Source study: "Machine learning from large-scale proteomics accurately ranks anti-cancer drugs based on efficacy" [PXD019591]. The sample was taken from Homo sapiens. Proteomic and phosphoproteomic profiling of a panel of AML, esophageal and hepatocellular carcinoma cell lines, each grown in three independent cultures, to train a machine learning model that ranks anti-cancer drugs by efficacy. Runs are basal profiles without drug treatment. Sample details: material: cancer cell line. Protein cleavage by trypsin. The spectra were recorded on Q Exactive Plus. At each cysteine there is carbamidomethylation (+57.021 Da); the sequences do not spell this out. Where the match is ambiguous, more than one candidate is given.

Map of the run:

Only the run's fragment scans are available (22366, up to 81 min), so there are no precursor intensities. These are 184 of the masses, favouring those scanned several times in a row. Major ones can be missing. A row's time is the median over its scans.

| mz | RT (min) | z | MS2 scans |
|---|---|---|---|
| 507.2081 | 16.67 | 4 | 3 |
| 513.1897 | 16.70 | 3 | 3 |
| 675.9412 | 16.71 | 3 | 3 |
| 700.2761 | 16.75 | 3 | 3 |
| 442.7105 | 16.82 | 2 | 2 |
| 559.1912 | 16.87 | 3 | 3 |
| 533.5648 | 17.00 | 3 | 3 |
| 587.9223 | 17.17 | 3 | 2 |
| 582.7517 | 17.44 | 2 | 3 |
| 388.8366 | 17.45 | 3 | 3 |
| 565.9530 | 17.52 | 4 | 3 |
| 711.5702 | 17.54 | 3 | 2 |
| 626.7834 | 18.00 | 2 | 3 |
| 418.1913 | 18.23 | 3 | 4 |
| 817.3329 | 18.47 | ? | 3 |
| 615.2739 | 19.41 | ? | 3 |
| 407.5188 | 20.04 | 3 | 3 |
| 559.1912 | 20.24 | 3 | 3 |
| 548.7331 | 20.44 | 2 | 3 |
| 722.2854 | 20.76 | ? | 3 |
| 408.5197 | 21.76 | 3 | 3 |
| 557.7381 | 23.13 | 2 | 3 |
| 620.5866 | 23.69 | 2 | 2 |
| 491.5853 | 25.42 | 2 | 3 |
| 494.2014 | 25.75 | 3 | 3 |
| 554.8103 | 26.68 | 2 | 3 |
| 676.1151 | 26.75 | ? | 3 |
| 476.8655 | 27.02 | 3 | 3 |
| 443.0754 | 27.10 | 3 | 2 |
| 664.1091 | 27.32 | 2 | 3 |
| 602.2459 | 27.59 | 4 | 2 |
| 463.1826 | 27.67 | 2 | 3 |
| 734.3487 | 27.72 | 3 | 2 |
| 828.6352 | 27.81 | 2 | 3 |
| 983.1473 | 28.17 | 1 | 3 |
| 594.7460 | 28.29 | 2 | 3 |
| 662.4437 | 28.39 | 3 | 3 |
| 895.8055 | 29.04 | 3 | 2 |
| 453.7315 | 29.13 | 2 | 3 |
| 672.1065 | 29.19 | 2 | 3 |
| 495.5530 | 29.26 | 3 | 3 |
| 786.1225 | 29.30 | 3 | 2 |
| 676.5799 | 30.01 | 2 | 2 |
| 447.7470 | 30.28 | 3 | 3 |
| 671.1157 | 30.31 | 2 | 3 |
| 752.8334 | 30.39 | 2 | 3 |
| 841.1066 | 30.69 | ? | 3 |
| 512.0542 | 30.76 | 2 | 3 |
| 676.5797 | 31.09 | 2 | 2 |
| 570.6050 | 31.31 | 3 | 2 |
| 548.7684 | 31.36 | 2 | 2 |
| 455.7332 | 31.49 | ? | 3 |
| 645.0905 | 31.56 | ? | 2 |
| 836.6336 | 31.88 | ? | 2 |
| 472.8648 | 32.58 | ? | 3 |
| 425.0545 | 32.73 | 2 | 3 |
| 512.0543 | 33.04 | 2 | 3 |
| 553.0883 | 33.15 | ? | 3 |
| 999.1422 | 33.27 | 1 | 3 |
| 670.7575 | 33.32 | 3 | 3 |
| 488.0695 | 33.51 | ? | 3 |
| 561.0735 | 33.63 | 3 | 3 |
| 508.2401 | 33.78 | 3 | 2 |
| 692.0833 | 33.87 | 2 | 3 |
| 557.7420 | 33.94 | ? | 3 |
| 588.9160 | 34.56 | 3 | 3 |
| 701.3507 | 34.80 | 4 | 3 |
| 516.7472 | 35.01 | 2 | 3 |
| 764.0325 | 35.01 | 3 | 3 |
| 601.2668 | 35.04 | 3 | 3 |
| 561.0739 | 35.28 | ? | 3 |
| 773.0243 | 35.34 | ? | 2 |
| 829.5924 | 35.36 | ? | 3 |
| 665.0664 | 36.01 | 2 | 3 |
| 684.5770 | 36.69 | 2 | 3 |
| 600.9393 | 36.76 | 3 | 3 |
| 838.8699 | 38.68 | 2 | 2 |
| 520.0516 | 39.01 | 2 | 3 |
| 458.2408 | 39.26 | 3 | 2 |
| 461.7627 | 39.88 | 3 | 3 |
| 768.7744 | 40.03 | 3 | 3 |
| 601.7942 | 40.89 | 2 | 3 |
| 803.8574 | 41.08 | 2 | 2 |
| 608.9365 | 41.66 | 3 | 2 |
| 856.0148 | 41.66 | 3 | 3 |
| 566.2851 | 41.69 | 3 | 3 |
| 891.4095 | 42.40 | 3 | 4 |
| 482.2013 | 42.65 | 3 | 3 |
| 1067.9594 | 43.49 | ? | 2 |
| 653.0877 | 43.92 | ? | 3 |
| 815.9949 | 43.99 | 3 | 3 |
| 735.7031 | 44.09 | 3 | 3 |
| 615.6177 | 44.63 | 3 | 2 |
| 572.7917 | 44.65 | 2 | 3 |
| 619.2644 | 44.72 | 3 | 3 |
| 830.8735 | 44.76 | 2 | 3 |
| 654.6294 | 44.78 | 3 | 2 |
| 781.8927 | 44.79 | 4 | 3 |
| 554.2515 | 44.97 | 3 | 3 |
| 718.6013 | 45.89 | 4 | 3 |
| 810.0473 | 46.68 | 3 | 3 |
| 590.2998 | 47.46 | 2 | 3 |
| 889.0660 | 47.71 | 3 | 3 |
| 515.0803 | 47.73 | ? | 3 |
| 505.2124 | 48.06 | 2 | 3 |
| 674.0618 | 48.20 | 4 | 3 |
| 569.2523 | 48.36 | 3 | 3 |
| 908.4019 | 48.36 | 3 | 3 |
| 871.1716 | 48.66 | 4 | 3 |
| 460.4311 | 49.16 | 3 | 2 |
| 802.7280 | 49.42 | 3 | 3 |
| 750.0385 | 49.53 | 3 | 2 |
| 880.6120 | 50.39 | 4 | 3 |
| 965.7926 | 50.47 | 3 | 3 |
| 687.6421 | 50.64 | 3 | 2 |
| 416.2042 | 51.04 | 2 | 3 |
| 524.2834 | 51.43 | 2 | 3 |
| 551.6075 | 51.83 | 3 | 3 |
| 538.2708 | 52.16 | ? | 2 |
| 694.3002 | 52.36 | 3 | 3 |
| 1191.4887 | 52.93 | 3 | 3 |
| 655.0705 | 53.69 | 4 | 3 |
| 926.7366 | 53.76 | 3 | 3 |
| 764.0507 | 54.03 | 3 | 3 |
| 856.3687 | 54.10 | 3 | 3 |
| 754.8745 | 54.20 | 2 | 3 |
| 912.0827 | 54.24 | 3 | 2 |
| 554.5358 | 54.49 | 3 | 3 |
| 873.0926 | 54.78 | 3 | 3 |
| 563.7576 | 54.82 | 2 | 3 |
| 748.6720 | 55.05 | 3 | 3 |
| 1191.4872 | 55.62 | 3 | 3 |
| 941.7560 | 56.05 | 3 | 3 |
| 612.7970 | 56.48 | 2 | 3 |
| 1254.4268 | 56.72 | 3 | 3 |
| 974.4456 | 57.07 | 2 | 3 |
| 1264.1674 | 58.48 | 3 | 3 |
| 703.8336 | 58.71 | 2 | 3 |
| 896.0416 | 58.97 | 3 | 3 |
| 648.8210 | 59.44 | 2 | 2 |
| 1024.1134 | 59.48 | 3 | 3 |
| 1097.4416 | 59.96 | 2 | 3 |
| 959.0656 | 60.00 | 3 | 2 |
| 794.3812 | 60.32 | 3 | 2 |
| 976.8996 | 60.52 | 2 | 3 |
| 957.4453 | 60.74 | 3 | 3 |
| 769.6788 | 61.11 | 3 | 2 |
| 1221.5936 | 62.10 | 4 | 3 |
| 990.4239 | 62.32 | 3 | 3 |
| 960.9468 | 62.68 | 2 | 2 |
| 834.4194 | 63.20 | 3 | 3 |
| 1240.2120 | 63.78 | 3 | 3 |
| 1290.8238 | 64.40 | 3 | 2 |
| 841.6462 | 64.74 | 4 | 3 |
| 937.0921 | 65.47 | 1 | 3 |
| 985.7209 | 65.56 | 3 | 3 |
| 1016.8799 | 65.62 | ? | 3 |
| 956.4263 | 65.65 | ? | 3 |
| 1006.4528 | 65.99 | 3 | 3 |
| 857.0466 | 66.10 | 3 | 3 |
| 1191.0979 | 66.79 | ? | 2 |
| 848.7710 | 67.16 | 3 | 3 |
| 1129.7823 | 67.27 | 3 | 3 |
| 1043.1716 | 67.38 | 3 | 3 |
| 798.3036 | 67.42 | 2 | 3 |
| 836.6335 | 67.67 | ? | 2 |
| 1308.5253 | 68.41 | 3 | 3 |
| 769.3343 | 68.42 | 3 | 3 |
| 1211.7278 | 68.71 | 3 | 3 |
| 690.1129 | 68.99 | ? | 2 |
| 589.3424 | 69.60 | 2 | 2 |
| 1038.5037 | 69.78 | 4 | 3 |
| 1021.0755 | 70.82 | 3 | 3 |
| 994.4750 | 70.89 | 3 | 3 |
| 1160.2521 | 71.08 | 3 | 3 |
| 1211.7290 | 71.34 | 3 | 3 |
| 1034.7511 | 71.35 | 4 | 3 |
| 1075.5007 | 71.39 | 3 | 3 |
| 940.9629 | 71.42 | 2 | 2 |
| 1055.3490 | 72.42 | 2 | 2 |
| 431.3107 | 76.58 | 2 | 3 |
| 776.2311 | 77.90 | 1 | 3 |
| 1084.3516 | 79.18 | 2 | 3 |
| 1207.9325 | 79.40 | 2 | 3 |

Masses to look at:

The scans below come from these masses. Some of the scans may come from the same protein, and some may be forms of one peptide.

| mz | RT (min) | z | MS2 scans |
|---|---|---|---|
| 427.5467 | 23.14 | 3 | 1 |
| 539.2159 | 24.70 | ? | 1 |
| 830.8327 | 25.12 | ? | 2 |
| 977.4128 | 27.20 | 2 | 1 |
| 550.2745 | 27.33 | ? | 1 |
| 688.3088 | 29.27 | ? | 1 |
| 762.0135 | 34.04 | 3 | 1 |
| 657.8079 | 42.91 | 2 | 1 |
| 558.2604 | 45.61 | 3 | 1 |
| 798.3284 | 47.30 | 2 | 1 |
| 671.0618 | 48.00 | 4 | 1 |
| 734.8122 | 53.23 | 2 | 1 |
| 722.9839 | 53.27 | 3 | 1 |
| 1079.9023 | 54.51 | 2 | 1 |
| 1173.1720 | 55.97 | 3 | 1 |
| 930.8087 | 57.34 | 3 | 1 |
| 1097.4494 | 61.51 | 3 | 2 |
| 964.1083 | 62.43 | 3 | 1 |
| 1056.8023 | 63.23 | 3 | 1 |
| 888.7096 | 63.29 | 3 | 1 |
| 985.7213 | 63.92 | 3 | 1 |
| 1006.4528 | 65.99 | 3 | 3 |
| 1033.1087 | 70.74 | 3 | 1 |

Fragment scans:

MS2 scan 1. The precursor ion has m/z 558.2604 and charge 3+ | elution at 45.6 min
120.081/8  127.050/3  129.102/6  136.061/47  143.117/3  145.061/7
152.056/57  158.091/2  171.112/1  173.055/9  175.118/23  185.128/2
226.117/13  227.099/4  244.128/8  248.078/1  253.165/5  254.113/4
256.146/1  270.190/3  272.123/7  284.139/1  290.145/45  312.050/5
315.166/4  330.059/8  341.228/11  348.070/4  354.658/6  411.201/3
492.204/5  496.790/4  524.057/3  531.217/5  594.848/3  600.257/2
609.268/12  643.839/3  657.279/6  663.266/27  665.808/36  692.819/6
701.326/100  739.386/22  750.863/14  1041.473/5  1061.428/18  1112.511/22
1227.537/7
Marked peaks: none made
Rank 1: not identified

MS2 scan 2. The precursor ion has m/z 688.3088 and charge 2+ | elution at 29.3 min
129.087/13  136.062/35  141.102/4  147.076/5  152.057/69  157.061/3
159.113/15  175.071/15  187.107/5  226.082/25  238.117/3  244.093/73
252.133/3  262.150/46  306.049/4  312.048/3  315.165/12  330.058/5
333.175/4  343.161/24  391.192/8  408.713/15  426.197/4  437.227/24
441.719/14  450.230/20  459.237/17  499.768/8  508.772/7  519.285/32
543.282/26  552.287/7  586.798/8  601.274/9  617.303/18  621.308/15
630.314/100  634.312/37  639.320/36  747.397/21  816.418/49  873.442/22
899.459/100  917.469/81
Marked peaks: 262.150 [y2], 391.192 [y3], 519.285 [y4], 634.312 [y5], 747.397 [y6], 601.274 [y10^2], 175.071 [b2], 816.418 [y7-H3PO4], 408.713 [y7-H3PO4^2], 917.469 [y8-H3PO4], 459.237 [y8-H3PO4^2], 508.772 [y9-H3PO4^2], 552.287 [y10-H3PO4^2], 157.061 [b2-H2O], 244.093 [b3-H2O], 343.161 [b4-H2O], 147.076 [a2], 639.320 [parent-H3PO4^2], 159.113 [SV-CO internal], 187.107 [SV internal]
Rank 1: SSSVTS(+79.97)IDKESR (99%)
Protein: Syntaxin-binding protein 5 (STXBP5, Q5T5C0)

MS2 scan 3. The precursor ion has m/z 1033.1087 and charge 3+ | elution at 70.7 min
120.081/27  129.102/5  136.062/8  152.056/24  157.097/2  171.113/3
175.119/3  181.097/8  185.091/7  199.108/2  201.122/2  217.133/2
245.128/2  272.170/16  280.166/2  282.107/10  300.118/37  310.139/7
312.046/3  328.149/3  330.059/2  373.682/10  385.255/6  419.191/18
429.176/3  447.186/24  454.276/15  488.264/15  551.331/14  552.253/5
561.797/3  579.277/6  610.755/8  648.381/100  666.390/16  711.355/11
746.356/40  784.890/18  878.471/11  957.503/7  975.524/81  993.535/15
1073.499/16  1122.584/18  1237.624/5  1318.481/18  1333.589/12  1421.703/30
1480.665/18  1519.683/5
Marked peaks: 175.119 [y1], 272.170 [y2], 385.255 [y3], 552.253 [y4], 746.356 [y6], 373.682 [y6^2], 1073.499 [y9], 1519.683 [y13], 579.277 [b5], 1318.481 [b11], 454.276 [y4-H3PO4], 551.331 [y5-H3PO4], 648.381 [y6-H3PO4], 878.471 [y8-H3PO4], 975.524 [y9-H3PO4], 488.264 [y9-H3PO4^2], 1122.584 [y10-H3PO4], 561.797 [y10-H3PO4^2], 1237.624 [y11-H3PO4], 1421.703 [y13-H3PO4], 711.355 [y13-H3PO4^2], 784.890 [y14-H3PO4^2], 610.755 [b11-H3PO4^2], 1333.589 [b12-H3PO4], 1480.665 [b13-H3PO4], 157.097 [PS-CO internal], 171.113 [PT-CO internal], 181.097 [PT-H2O internal], 185.091 [PS internal], 199.108 [PT internal], 217.133 [FP-CO internal], 245.128 [FP internal], 282.107 [PSD-H2O internal], 300.118 [PSD internal], 310.139 [PTE-H2O internal], 328.149 [PTE internal], 447.186 [FPSD internal], 120.081 [imm. F]
Rank 1: KTSFDQDS(+79.97)DVDIFPSDFPTEPPS(+79.97)LPR (90%)
Protein: DNA topoisomerase 2-beta (TOP2B, Q02880)

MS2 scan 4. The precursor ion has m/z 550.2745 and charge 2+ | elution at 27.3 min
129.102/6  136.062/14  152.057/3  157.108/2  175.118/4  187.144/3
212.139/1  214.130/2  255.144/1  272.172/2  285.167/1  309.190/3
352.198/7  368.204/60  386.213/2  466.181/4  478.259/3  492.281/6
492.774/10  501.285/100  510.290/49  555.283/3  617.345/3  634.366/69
Marked peaks: 175.118 [y1], 272.172 [y2], 634.366 [y6], 214.130 [b2], 285.167 [b3], 466.181 [b4], 157.108 [y1-H2O], 255.144 [y2-NH3], 352.198 [y3-NH3], 617.345 [y6-NH3], 368.204 [b4-H3PO4], 501.285 [parent-H3PO4^2]
Rank 1: RGAT(+79.97)PPAPPR (99%)
Protein: Sterile alpha motif domain-containing protein 1 (SAMD1, Q6SPF0)

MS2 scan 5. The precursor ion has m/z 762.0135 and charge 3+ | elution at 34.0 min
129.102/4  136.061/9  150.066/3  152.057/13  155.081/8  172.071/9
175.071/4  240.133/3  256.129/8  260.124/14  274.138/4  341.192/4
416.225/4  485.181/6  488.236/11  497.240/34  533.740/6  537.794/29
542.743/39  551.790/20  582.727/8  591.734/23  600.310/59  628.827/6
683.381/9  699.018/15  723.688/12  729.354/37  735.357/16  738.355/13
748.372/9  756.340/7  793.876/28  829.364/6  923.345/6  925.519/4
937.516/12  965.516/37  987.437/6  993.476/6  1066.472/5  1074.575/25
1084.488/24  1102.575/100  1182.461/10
Marked peaks: 260.124 [y3], 416.225 [y4], 600.310 [y6], 1182.461 [y11], 591.734 [y11^2], 172.071 [b2], 683.381 [b6], 965.516 [b10], 1102.575 [b11], 551.790 [b11^2], 628.827 [b13^2], 829.364 [y8-H3PO4], 987.437 [y10-H3PO4], 1084.488 [y11-H3PO4], 542.743 [y11-H3PO4^2], 582.727 [y11-H2O^2], 793.876 [b16-H3PO4^2], 937.516 [a10], 1074.575 [a11], 729.354 [parent-H3PO4^3], 756.340 [parent-NH3^3], 155.081 [PG internal], 256.129 [PGT internal], 341.192 [PSR internal]
Rank 1: GNLELRPGGAHPGTCS(+79.97)PSRPGS (90%)
Protein: CDK5 regulatory subunit-associated protein 2 (CDK5RAP2, Q96SN8)

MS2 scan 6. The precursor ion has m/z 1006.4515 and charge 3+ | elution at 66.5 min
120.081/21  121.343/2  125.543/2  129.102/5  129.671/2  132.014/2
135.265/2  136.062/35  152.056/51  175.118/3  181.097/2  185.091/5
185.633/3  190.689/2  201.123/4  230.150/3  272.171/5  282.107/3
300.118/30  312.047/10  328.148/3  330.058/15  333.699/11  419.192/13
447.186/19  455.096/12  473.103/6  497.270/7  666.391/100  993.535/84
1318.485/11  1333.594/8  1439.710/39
Compared with scan 3, the neutral mass is about 79.97 Da lighter. Recurring here: that scan's b11, y1 and y2. Moved by the same mass, divided by the ion's charge: scan 3's y6 to 666.391, y6^2 to 333.699, y9 to 993.535, y13 to 1439.710.
Marked peaks: 175.118 [y1], 272.171 [y2], 666.391 [y6], 333.699 [y6^2], 993.535 [y9], 497.270 [y9^2], 1439.710 [y13], 230.150 [b2], 1318.485 [b11], 1333.594 [b12-H3PO4], 185.091 [PS internal], 201.123 [SL internal], 282.107 [PSD-H2O internal], 300.118 [PSD internal], 328.148 [PTE internal], 447.186 [FPSD internal], 120.081 [imm. F]
Rank 1: KTS(+79.97)FDQDSDVDIFPSDFPTEPPSLPR (55%); or KTSFDQDS(+79.97)DVDIFPSDFPTEPPSLPR (30%); or KT(+79.97)SFDQDSDVDIFPSDFPTEPPSLPR (5%)
Same sequence; the site is what is uncertain.
Protein: DNA topoisomerase 2-beta (TOP2B, Q02880)

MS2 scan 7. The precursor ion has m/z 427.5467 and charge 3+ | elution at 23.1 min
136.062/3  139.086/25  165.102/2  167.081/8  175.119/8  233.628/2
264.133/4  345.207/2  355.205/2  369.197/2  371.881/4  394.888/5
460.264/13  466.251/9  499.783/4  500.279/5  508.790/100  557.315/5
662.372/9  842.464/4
Marked peaks: 175.119 [y1], 369.197 [y3], 466.251 [y4], 233.628 [y4^2], 662.372 [y6], 460.264 [y8^2], 508.790 [y9^2], 557.315 [y10^2], 371.881 [y10^3], 499.783 [y9-H2O^2], 500.279 [y9-NH3^2], 167.081 [b2-H3PO4], 264.133 [b3-H3PO4], 394.888 [parent-H3PO4^3], 355.205 [PTR internal]
Rank 1: S(+79.97)PPTRPVPGHR (99%)
Protein: Protein sprouty homolog 1 (SPRY1, O43609)

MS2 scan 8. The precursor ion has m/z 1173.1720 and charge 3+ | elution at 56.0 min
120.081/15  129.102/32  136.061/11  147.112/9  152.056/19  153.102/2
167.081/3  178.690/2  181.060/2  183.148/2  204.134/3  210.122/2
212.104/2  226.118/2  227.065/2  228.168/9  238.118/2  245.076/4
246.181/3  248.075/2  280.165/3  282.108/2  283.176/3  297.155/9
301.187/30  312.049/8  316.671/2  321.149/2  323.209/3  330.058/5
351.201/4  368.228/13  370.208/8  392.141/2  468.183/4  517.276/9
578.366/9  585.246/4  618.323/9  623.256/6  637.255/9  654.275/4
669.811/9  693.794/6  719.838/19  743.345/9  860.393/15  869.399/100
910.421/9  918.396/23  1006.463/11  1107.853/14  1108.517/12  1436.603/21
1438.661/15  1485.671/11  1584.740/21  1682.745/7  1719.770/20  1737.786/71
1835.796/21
Marked peaks: 147.112 [y1], 204.134 [y2], 301.187 [y3], 468.183 [y4], 1835.796 [y16], 918.396 [y16^2], 228.168 [b2], 1006.463 [b9], 654.275 [b12^2], 1436.603 [b13], 1682.745 [b15], 129.102 [y1-H2O], 283.176 [y3-H2O], 370.208 [y4-H3PO4], 517.276 [y5-H3PO4], 618.323 [y6-H3PO4], 910.421 [y8-H3PO4], 1438.661 [y13-H3PO4], 719.838 [y13-H3PO4^2], 1737.786 [y16-H3PO4], 869.399 [y16-H3PO4^2], 368.228 [b4-H3PO4], 578.366 [b6-H3PO4], 669.811 [b13-H3PO4^2], 1485.671 [b14-H3PO4], 743.345 [b14-H3PO4^2], 1584.740 [b15-H3PO4], 227.065 [ED-H2O internal], 245.076 [ED internal], 120.081 [imm. F]
Rank 1: VKAS(+79.97)PITNDGEDEFVPSDGLDKDEYTFS(+79.97)PGK (95%)
Protein: DNA topoisomerase 2-beta (TOP2B, Q02880)

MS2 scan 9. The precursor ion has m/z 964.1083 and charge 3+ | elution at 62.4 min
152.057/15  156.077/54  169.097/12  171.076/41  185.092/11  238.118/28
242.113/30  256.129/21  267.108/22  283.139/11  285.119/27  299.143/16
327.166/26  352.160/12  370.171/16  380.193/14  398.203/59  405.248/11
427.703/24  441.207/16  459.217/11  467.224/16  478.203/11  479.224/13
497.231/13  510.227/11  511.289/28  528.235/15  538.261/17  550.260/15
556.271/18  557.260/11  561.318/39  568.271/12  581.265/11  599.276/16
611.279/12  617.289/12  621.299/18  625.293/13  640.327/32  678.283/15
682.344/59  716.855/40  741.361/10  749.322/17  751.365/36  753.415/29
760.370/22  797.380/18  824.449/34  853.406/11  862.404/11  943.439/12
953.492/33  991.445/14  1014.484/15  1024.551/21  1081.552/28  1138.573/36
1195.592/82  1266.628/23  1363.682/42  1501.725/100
Marked peaks: 156.077 [y1], 285.119 [y2], 398.203 [y3], 511.289 [y4], 640.327 [y5], 753.415 [y6], 824.449 [y7], 953.492 [y8], 1081.552 [y10], 1138.573 [y11], 1195.592 [y12], 1266.628 [y13], 1363.682 [y14], 682.344 [y14^2], 267.108 [y2-H2O], 380.193 [y3-H2O], 716.855 [y15-H2O^2], 760.370 [y16-H2O^2], 171.076 [b2-H3PO4], 242.113 [b3-H3PO4], 497.231 [b6-H3PO4], 568.271 [b7-H3PO4], 797.380 [b10-H3PO4], 169.097 [AP internal], 185.092 [PS internal], 238.118 [APS-H2O internal], 256.129 [APS internal], 283.139 [PAGG internal], 327.166 [APSA internal]
Rank 1: S(+79.97)TAPSAAASASASAAASSPAGGGAEALELLEH (40%); or STAPSAAASASASAAASS(+79.97)PAGGGAEALELLEH (15%); or STAPS(+79.97)AAASASASAAASSPAGGGAEALELLEH (10%); or STAPSAAAS(+79.97)ASASAAASSPAGGGAEALELLEH (10%)
Same sequence; the site is what is uncertain.
Protein: Transcription intermediary factor 1-beta (TRIM28, Q13263), if the peptide is right

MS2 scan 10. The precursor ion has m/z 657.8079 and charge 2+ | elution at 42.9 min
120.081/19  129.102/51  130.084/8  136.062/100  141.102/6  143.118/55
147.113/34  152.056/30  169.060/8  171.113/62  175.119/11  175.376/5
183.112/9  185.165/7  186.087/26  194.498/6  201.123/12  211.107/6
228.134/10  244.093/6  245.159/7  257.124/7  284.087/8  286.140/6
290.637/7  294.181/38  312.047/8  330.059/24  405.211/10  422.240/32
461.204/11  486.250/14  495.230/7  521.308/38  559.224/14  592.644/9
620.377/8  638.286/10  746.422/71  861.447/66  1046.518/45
Marked peaks: 147.113 [y1], 294.181 [y2], 422.240 [y3], 521.308 [y4], 620.377 [y5], 171.113 [b2], 228.134 [b3], 129.102 [y1-H2O], 130.084 [y1-NH3], 405.211 [y3-NH3], 746.422 [y7-H3PO4], 861.447 [y8-H3PO4], 1046.518 [y10-H3PO4], 143.118 [a2], 186.087 [GQ internal], 244.093 [QD internal], 257.124 [AGQ internal], 120.081 [imm. F]
Rank 1: VAGQDGS(+79.97)VVQFK (99%)
Protein: Small ubiquitin-related modifier 2 (SUMO2, P61956) (or a close relative)

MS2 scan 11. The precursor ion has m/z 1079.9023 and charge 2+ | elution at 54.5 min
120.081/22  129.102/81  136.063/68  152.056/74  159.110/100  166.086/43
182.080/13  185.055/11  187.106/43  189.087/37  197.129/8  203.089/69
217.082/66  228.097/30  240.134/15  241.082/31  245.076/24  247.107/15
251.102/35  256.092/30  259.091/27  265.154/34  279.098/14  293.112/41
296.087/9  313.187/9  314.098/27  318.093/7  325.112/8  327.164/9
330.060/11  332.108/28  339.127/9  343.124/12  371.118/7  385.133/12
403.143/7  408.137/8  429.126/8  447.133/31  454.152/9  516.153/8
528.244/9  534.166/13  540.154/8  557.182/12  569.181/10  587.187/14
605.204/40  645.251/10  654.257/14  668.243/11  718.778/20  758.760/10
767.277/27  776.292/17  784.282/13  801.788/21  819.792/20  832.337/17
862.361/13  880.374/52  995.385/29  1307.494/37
Marked peaks: 166.086 [y1], 265.154 [y2], 217.082 [b2], 332.108 [b3], 447.133 [b4], 534.166 [b5], 605.204 [b6], 880.374 [b8], 995.385 [b9], 314.098 [b3-H2O], 429.126 [b4-H2O], 516.153 [b5-H2O], 587.187 [b6-H2O], 862.361 [b8-H2O], 1307.494 [b12-H3PO4], 654.257 [b12-H3PO4^2], 718.778 [b13-H3PO4^2], 758.760 [b13-H2O^2], 776.292 [b14-H3PO4^2], 189.087 [a2], 318.093 [DDS internal], 403.143 [EDSA internal], 120.081 [imm. F]
Rank 1: SEDDSAKFDS(+79.97)NEEDSASVF (98%)
Protein: DNA topoisomerase 2-beta (TOP2B, Q02880)

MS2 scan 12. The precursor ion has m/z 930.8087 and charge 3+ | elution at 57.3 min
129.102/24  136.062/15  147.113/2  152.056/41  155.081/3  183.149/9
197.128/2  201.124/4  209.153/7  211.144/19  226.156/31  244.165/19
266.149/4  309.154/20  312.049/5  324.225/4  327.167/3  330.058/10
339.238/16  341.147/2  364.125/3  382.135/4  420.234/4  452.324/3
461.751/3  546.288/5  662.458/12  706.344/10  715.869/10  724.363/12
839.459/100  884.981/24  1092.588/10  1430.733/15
Marked peaks: 147.113 [y1], 244.165 [y2], 546.288 [y5], 839.459 [y8], 420.234 [y8^2], 1430.733 [y13], 715.869 [y13^2], 884.981 [y16^2], 1092.588 [y20^2], 201.124 [b2], 382.135 [b3], 129.102 [y1-H2O], 226.156 [y2-H2O], 461.751 [y9-H3PO4^2], 364.125 [b3-H2O], 724.363 [b7-H3PO4], 183.149 [PI-CO internal], 197.128 [VP internal], 211.144 [PI internal], 309.154 [PQT-H2O internal], 324.225 [PLI internal], 327.167 [PQT internal], 339.238 [PIK internal], 452.324 [IKPL internal], 662.458 [PIKPLI internal]
Rank 1: IST(+79.97)PQTNTVPIKPLIST(+79.97)PPVSSQPK (65%); or IST(+79.97)PQTNTVPIKPLIS(+79.97)TPPVSSQPK (15%); or IS(+79.97)TPQTNTVPIKPLIST(+79.97)PPVSSQPK (5%)
Same sequence; the site is what is uncertain.
Protein: WW domain-containing adapter protein with coiled-coil (WAC, Q9BTA9)

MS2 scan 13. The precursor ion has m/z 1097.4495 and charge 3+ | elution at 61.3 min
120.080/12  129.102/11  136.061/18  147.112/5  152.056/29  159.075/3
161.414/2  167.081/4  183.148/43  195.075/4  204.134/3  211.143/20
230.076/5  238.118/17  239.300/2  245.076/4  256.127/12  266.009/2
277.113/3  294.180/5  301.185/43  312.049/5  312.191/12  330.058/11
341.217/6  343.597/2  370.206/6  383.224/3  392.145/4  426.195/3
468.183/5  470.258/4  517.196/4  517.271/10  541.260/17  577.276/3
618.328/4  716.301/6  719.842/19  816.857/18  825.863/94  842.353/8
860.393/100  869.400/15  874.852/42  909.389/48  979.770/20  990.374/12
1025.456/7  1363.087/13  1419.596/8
Against scan 8, this peptide measures about 227.17 Da lighter. Recurring here: scan 8's y1, y2, y3 and y4.
Marked peaks: 147.112 [y1], 204.134 [y2], 301.185 [y3], 468.183 [y4], 716.301 [y6], 159.075 [b2], 256.127 [b3], 470.258 [b5], 129.102 [y1-H2O], 370.206 [y4-H3PO4], 517.271 [y5-H3PO4], 618.328 [y6-H3PO4], 1025.456 [y9-H3PO4], 577.276 [y10-H3PO4^2], 719.842 [y13-H3PO4^2], 909.389 [y16-H3PO4^2], 238.118 [b3-H2O], 1363.087 [b25-H3PO4^2], 294.180 [PIT-H2O internal], 312.191 [PIT internal], 392.145 [DEF internal], 541.260 [PITND internal], 120.080 [imm. F]
Rank 1: ASPITNDGEDEFVPS(+79.97)DGLDKDEYTFS(+79.97)PGK (80%); or ASPIT(+79.97)NDGEDEFVPSDGLDKDEYTFS(+79.97)PGK (5%)
Same sequence; the site is what is uncertain.
Protein: DNA topoisomerase 2-beta (TOP2B, Q02880)

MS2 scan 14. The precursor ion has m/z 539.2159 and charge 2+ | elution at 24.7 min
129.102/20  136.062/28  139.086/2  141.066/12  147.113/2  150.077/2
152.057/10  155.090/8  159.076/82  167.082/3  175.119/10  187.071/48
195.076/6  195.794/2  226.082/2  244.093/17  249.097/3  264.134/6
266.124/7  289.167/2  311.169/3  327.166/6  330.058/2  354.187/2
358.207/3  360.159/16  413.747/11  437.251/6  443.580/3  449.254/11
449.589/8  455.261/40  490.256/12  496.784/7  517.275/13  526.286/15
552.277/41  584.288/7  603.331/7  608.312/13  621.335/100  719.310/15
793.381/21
Marked peaks: 147.113 [y1], 358.207 [y3], 455.261 [y4], 719.310 [y6], 360.159 [y6^2], 187.071 [b2], 244.093 [b3], 129.102 [y1-H2O], 437.251 [y4-H2O], 621.335 [y6-H3PO4], 311.169 [y6-H3PO4^2], 793.381 [y8-H3PO4], 226.082 [b3-H2O], 159.076 [a2]
Rank 1: DAGDPS(+79.97)PPNK (99%)
Protein: WW domain-containing adapter protein with coiled-coil (WAC, Q9BTA9)

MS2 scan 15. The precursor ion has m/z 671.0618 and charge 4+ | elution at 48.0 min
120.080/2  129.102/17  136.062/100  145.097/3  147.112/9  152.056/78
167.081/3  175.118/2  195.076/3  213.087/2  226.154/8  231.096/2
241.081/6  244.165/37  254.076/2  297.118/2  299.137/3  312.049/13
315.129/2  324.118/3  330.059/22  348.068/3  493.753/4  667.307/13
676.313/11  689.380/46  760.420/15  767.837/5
Marked peaks: 147.112 [y1], 244.165 [y2], 689.380 [y7], 760.420 [y8], 129.102 [y1-H2O], 226.154 [y2-H2O], 676.313 [b12-H3PO4^2], 120.080 [imm. F]
Rank 1: KSFSKEELMS(+79.97)SDLEETAGSTSIPK (20%); or KS(+79.97)FSKEELMSSDLEETAGSTSIPK (15%); or KSFS(+79.97)KEELMSSDLEETAGSTSIPK (10%); or KSFSKEELMSS(+79.97)DLEETAGSTSIPK (10%)
Same sequence; the site is what is uncertain.
Protein: Nucleolar protein 56 (NOP56, O00567), if the peptide is right

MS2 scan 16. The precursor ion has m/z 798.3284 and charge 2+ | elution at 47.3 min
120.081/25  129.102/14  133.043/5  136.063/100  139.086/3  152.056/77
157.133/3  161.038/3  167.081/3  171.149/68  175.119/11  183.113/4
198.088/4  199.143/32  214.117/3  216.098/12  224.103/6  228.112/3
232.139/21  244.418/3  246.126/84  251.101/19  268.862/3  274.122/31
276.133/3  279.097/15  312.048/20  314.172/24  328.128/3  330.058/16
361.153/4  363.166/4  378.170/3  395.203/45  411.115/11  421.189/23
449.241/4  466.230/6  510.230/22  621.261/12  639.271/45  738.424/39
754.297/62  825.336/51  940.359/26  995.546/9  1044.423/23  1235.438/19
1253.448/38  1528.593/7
Marked peaks: 328.128 [y2], 1044.423 [y9], 274.122 [b2], 421.189 [b3], 639.271 [b5], 129.102 [y1-H2O], 940.359 [y8-NH3], 621.261 [b5-H2O], 133.043 [a1], 246.126 [a2], 120.081 [imm. F]
Rank 1: CIFMSETQSSPT(+79.97)K (45%); or CIFMSETQSS(+79.97)PTK (25%); or CIFMS(+79.97)ETQSSPTK (10%); or CIFMSETQS(+79.97)SPTK (5%)
Same sequence; the site is what is uncertain.
Protein: E3 SUMO-protein ligase PIAS2 (PIAS2, O75928)

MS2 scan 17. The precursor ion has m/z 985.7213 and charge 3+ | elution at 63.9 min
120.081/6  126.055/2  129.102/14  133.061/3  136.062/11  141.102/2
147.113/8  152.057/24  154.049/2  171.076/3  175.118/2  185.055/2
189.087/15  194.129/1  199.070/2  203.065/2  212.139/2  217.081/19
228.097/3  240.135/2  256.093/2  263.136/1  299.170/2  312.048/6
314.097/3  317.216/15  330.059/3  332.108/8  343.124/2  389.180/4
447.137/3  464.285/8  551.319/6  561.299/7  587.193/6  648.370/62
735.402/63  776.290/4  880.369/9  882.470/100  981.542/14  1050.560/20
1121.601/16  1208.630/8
Against scan 11, the neutral mass is about 796.35 Da heavier. The peaks in common include scan 11's b2, b3, b4 and b8.
Marked peaks: 147.113 [y1], 317.216 [y3], 464.285 [y4], 551.319 [y5], 648.370 [y6], 735.402 [y7], 882.470 [y8], 981.542 [y9], 217.081 [b2], 332.108 [b3], 447.137 [b4], 880.369 [b8], 129.102 [y1-H2O], 1050.560 [y10-H3PO4], 1121.601 [y11-H3PO4], 561.299 [y11-H3PO4^2], 1208.630 [y12-H3PO4], 199.070 [b2-H2O], 314.097 [b3-H2O], 587.193 [b6-H2O], 776.290 [b14-H3PO4^2], 189.087 [a2], 185.055 [DS-H2O internal], 203.065 [DS internal], 389.180 [PSFG internal], 120.081 [imm. F]
Rank 1: SEDDSAKFDS(+79.97)NEEDSAS(+79.97)VFSPSFGLK (70%); or SEDDS(+79.97)AKFDSNEEDSAS(+79.97)VFSPSFGLK (20%)
Same sequence; the site is what is uncertain.
Protein: DNA topoisomerase 2-beta (TOP2B, Q02880)

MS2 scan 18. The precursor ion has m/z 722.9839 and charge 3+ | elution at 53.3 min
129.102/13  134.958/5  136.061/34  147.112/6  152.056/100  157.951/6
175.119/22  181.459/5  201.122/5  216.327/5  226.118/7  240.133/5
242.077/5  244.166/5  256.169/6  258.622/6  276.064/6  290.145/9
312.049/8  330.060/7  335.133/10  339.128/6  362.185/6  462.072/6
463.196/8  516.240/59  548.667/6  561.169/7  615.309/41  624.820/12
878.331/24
Marked peaks: 175.119 [y1], 290.145 [y2], 516.240 [y4], 258.622 [y4^2], 615.309 [y5], 226.118 [b2], 561.169 [b6-NH3]
Rank 1: QPS(+79.97)GAGLCDISEGTVVPEDR (45%); or QPSGAGLCDIS(+79.97)EGTVVPEDR (25%); or QPSGAGLCDISEGT(+79.97)VVPEDR (15%)
Same sequence; the site is what is uncertain.
Protein: Syntaxin-binding protein 5 (STXBP5, Q5T5C0)

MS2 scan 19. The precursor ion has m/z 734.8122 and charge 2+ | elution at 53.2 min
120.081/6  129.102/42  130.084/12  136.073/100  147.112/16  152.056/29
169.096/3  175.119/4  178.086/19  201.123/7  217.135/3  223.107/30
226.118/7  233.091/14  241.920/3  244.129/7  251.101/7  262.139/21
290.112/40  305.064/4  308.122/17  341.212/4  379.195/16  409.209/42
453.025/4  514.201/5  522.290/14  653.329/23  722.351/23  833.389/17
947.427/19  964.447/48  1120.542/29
Marked peaks: 147.112 [y1], 262.139 [y2], 409.209 [y3], 522.290 [y4], 653.329 [y5], 251.101 [b2], 308.122 [b3], 129.102 [y1-H2O], 130.084 [y1-NH3], 244.129 [y2-H2O], 722.351 [y6-H3PO4], 964.447 [y8-H3PO4], 1120.542 [y10-H3PO4], 233.091 [b2-H2O], 290.112 [b3-H2O], 223.107 [a2], 120.081 [imm. F], 136.073 [imm. Y]
Rank 1: YSGVNQS(+79.97)MLFDK (99%)
Protein: ATPase family AAA domain-containing protein 2 (ATAD2, Q6PL18)

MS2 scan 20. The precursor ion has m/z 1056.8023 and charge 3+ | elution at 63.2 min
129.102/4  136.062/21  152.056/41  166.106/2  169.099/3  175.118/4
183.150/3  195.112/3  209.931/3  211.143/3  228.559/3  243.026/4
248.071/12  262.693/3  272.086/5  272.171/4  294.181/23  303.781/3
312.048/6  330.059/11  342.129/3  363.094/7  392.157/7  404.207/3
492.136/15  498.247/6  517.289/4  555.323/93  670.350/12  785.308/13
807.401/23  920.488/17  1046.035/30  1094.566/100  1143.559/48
Marked peaks: 175.118 [y1], 272.171 [y2], 555.323 [y5], 670.350 [y6], 807.401 [y7], 404.207 [y7^2], 920.488 [y8], 517.289 [y9^2], 1143.559 [y20^2], 248.071 [b2], 363.094 [b3], 492.136 [b4], 1046.035 [y19-H3PO4^2], 1094.566 [y20-H3PO4^2], 785.308 [b7-H3PO4], 183.150 [PL-CO internal], 195.112 [PP internal], 211.143 [PL internal], 342.129 [DEP internal], 392.157 [PLT(+79.97) internal]
Rank 1: SCDEPLT(+79.97)PPPHS(+79.97)PTSMLQLIHDPVSPR (60%); or SCDEPLT(+79.97)PPPHSPTS(+79.97)MLQLIHDPVSPR (20%); or SCDEPLT(+79.97)PPPHSPT(+79.97)SMLQLIHDPVSPR (10%)
Same sequence; the site is what is uncertain.
Protein: Lysine-specific demethylase 2A (KDM2A, Q9Y2K7)

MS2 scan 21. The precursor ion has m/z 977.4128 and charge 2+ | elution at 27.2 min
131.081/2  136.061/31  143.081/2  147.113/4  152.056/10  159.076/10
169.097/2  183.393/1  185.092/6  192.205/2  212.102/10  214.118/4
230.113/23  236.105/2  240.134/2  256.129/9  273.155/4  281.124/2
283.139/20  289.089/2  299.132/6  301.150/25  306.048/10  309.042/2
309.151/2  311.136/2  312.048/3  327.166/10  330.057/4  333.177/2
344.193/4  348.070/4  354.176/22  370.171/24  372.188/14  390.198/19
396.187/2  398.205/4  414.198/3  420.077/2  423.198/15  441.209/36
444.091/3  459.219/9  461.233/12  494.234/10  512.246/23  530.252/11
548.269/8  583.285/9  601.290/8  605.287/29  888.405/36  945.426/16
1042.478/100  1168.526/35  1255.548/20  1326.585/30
Marked peaks: 147.113 [y1], 333.177 [y3], 390.198 [y4], 461.233 [y5], 548.269 [y6], 605.287 [y7], 888.405 [y10], 945.426 [y11], 1042.478 [y12], 159.076 [b2], 230.113 [b3], 301.150 [b4], 372.188 [b5], 459.219 [b6], 530.252 [b7], 601.290 [b8], 1168.526 [y14-H3PO4], 1255.548 [y15-H3PO4], 1326.585 [y16-H3PO4], 212.102 [b3-H2O], 283.139 [b4-H2O], 354.176 [b5-H2O], 441.209 [b6-H2O], 512.246 [b7-H2O], 583.285 [b8-H2O], 131.081 [a2], 273.155 [a4], 344.193 [a5], 143.081 [AA internal], 214.118 [AAA internal]
Rank 1: SAAAASAASGS(+79.97)PGPGEGSAGGEK (90%); or SAAAASAAS(+79.97)GSPGPGEGSAGGEK (5%)
Same sequence; the site is what is uncertain.
Protein: Transcription intermediary factor 1-beta (TRIM28, Q13263)

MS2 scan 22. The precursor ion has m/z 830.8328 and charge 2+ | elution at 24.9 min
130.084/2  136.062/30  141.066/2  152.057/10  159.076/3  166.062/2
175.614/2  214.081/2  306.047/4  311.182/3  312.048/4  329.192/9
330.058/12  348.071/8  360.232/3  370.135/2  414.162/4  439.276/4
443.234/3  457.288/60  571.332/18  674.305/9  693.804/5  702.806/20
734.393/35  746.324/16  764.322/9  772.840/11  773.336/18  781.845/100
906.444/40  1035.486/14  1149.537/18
Marked peaks: 360.232 [y3], 457.288 [y4], 571.332 [y5], 734.393 [y6], 906.444 [y8], 1035.486 [y9], 1149.537 [y10], 159.076 [b2], 130.084 [y1-NH3], 439.276 [y4-H2O], 674.305 [y12-H3PO4^2], 702.806 [y13-H3PO4^2], 746.324 [y14-H3PO4^2], 141.066 [b2-H2O], 414.162 [b5-H3PO4], 781.845 [parent-H3PO4^2], 311.182 [PGR internal]
Rank 1: ASGS(+79.97)ENEGDYNPGRK (99%)
Protein: DNA topoisomerase 2-beta (TOP2B, Q02880)

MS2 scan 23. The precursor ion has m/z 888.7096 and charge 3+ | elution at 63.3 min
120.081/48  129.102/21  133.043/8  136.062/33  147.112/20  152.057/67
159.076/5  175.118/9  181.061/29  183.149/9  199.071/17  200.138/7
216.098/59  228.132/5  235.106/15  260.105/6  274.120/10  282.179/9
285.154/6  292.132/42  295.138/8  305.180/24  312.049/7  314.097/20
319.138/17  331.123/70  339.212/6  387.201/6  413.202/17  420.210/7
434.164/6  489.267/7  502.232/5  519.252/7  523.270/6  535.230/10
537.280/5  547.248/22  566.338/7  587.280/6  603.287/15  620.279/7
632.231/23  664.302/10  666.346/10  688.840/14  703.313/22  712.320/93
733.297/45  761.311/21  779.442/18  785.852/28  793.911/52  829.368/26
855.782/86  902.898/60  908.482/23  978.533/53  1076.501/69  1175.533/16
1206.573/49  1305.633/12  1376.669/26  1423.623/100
Marked peaks: 147.112 [y1], 305.180 [y3], 420.210 [y4], 535.230 [y5], 761.311 [y13^2], 216.098 [b2], 331.123 [b3], 129.102 [y1-H2O], 200.138 [y2-H2O], 733.297 [y7-H3PO4], 620.279 [y11-H3PO4^2], 1423.623 [y13-H3PO4], 712.320 [y13-H3PO4^2], 785.852 [y14-H3PO4^2], 829.368 [y15-H3PO4^2], 902.898 [y16-H3PO4^2], 199.071 [b2-NH3], 314.097 [b3-NH3], 632.231 [b6-NH3], 159.076 [SA internal], 228.132 [NL internal], 235.106 [FS internal], 285.154 [GNL internal], 319.138 [FGN internal], 434.164 [DFGN internal], 120.081 [imm. F]
Rank 1: SQDFGNLFSFPSYSQKS(+79.97)EDDSAK (95%)
Protein: DNA topoisomerase 2-beta (TOP2B, Q02880)

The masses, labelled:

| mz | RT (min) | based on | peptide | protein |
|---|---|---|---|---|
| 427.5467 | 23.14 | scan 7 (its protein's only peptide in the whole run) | S(+79.97)PPTRPVPGHR | SPRY1 (rests on one peptide) |
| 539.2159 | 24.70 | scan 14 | DAGDPS(+79.97)PPNK | WAC |
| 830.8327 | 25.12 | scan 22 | ASGS(+79.97)ENEGDYNPGRK | TOP2B |
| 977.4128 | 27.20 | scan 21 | SAAAASAASGS(+79.97)PGPGEGSAGGEK (site uncertain) | TRIM28 |
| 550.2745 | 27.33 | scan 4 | RGAT(+79.97)PPAPPR | SAMD1 |
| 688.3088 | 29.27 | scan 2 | SSSVTS(+79.97)IDKESR | STXBP5 |
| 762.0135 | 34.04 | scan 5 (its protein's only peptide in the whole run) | GNLELRPGGAHPGTCS(+79.97)PSRPGS | CDK5RAP2 (rests on one peptide) |
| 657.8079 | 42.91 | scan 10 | VAGQDGS(+79.97)VVQFK | SUMO2 (or a close relative) |
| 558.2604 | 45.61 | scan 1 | not assigned | - |
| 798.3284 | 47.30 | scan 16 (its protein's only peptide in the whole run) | CIFMSETQSSPT(+79.97)K (site uncertain) | PIAS2 (rests on one peptide) |
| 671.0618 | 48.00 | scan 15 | KSFSKEELMS(+79.97)SDLEETAGSTSIPK (only a guess) | NOP56, if the peptide is right |
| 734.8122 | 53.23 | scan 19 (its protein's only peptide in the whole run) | YSGVNQS(+79.97)MLFDK | ATAD2 (rests on one peptide) |
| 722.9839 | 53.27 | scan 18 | QPS(+79.97)GAGLCDISEGTVVPEDR (site uncertain) | STXBP5 |
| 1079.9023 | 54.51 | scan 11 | SEDDSAKFDS(+79.97)NEEDSASVF | TOP2B |
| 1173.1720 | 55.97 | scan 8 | VKAS(+79.97)PITNDGEDEFVPSDGLDKDEYTFS(+79.97)PGK | TOP2B |
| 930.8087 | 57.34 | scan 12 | IST(+79.97)PQTNTVPIKPLIST(+79.97)PPVSSQPK (site uncertain) | WAC |
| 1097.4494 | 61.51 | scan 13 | ASPITNDGEDEFVPS(+79.97)DGLDKDEYTFS(+79.97)PGK (site uncertain) | TOP2B |
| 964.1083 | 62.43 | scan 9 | S(+79.97)TAPSAAASASASAAASSPAGGGAEALELLEH (only a guess) | TRIM28, if the peptide is right |
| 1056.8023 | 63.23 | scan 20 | SCDEPLT(+79.97)PPPHS(+79.97)PTSMLQLIHDPVSPR (site uncertain) | KDM2A |
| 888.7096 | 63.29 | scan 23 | SQDFGNLFSFPSYSQKS(+79.97)EDDSAK | TOP2B |
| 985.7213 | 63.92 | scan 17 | SEDDSAKFDS(+79.97)NEEDSAS(+79.97)VFSPSFGLK (site uncertain) | TOP2B |
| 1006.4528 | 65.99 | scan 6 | KTS(+79.97)FDQDSDVDIFPSDFPTEPPSLPR (site uncertain) | TOP2B |
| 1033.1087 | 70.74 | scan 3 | KTSFDQDS(+79.97)DVDIFPSDFPTEPPS(+79.97)LPR | TOP2B |

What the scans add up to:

- Scans 2 and 18: 2 peptides of Syntaxin-binding protein 5 (STXBP5, Q5T5C0). These scans cover residues 690-709 and 780-791 of its 1151 residues.
- Scans 3, 6, 8, 11, 13, 17, 22 and 23: 7 peptides of DNA topoisomerase 2-beta (TOP2B, Q02880). These scans cover residues 1397-1427, 1441-1482, 1549-1563 and 1574-1599 of its 1626 residues.
- Scans 12 and 14: 2 peptides of WW domain-containing adapter protein with coiled-coil (WAC, Q9BTA9). These scans cover residues 48-57 and 455-479 of its 647 residues.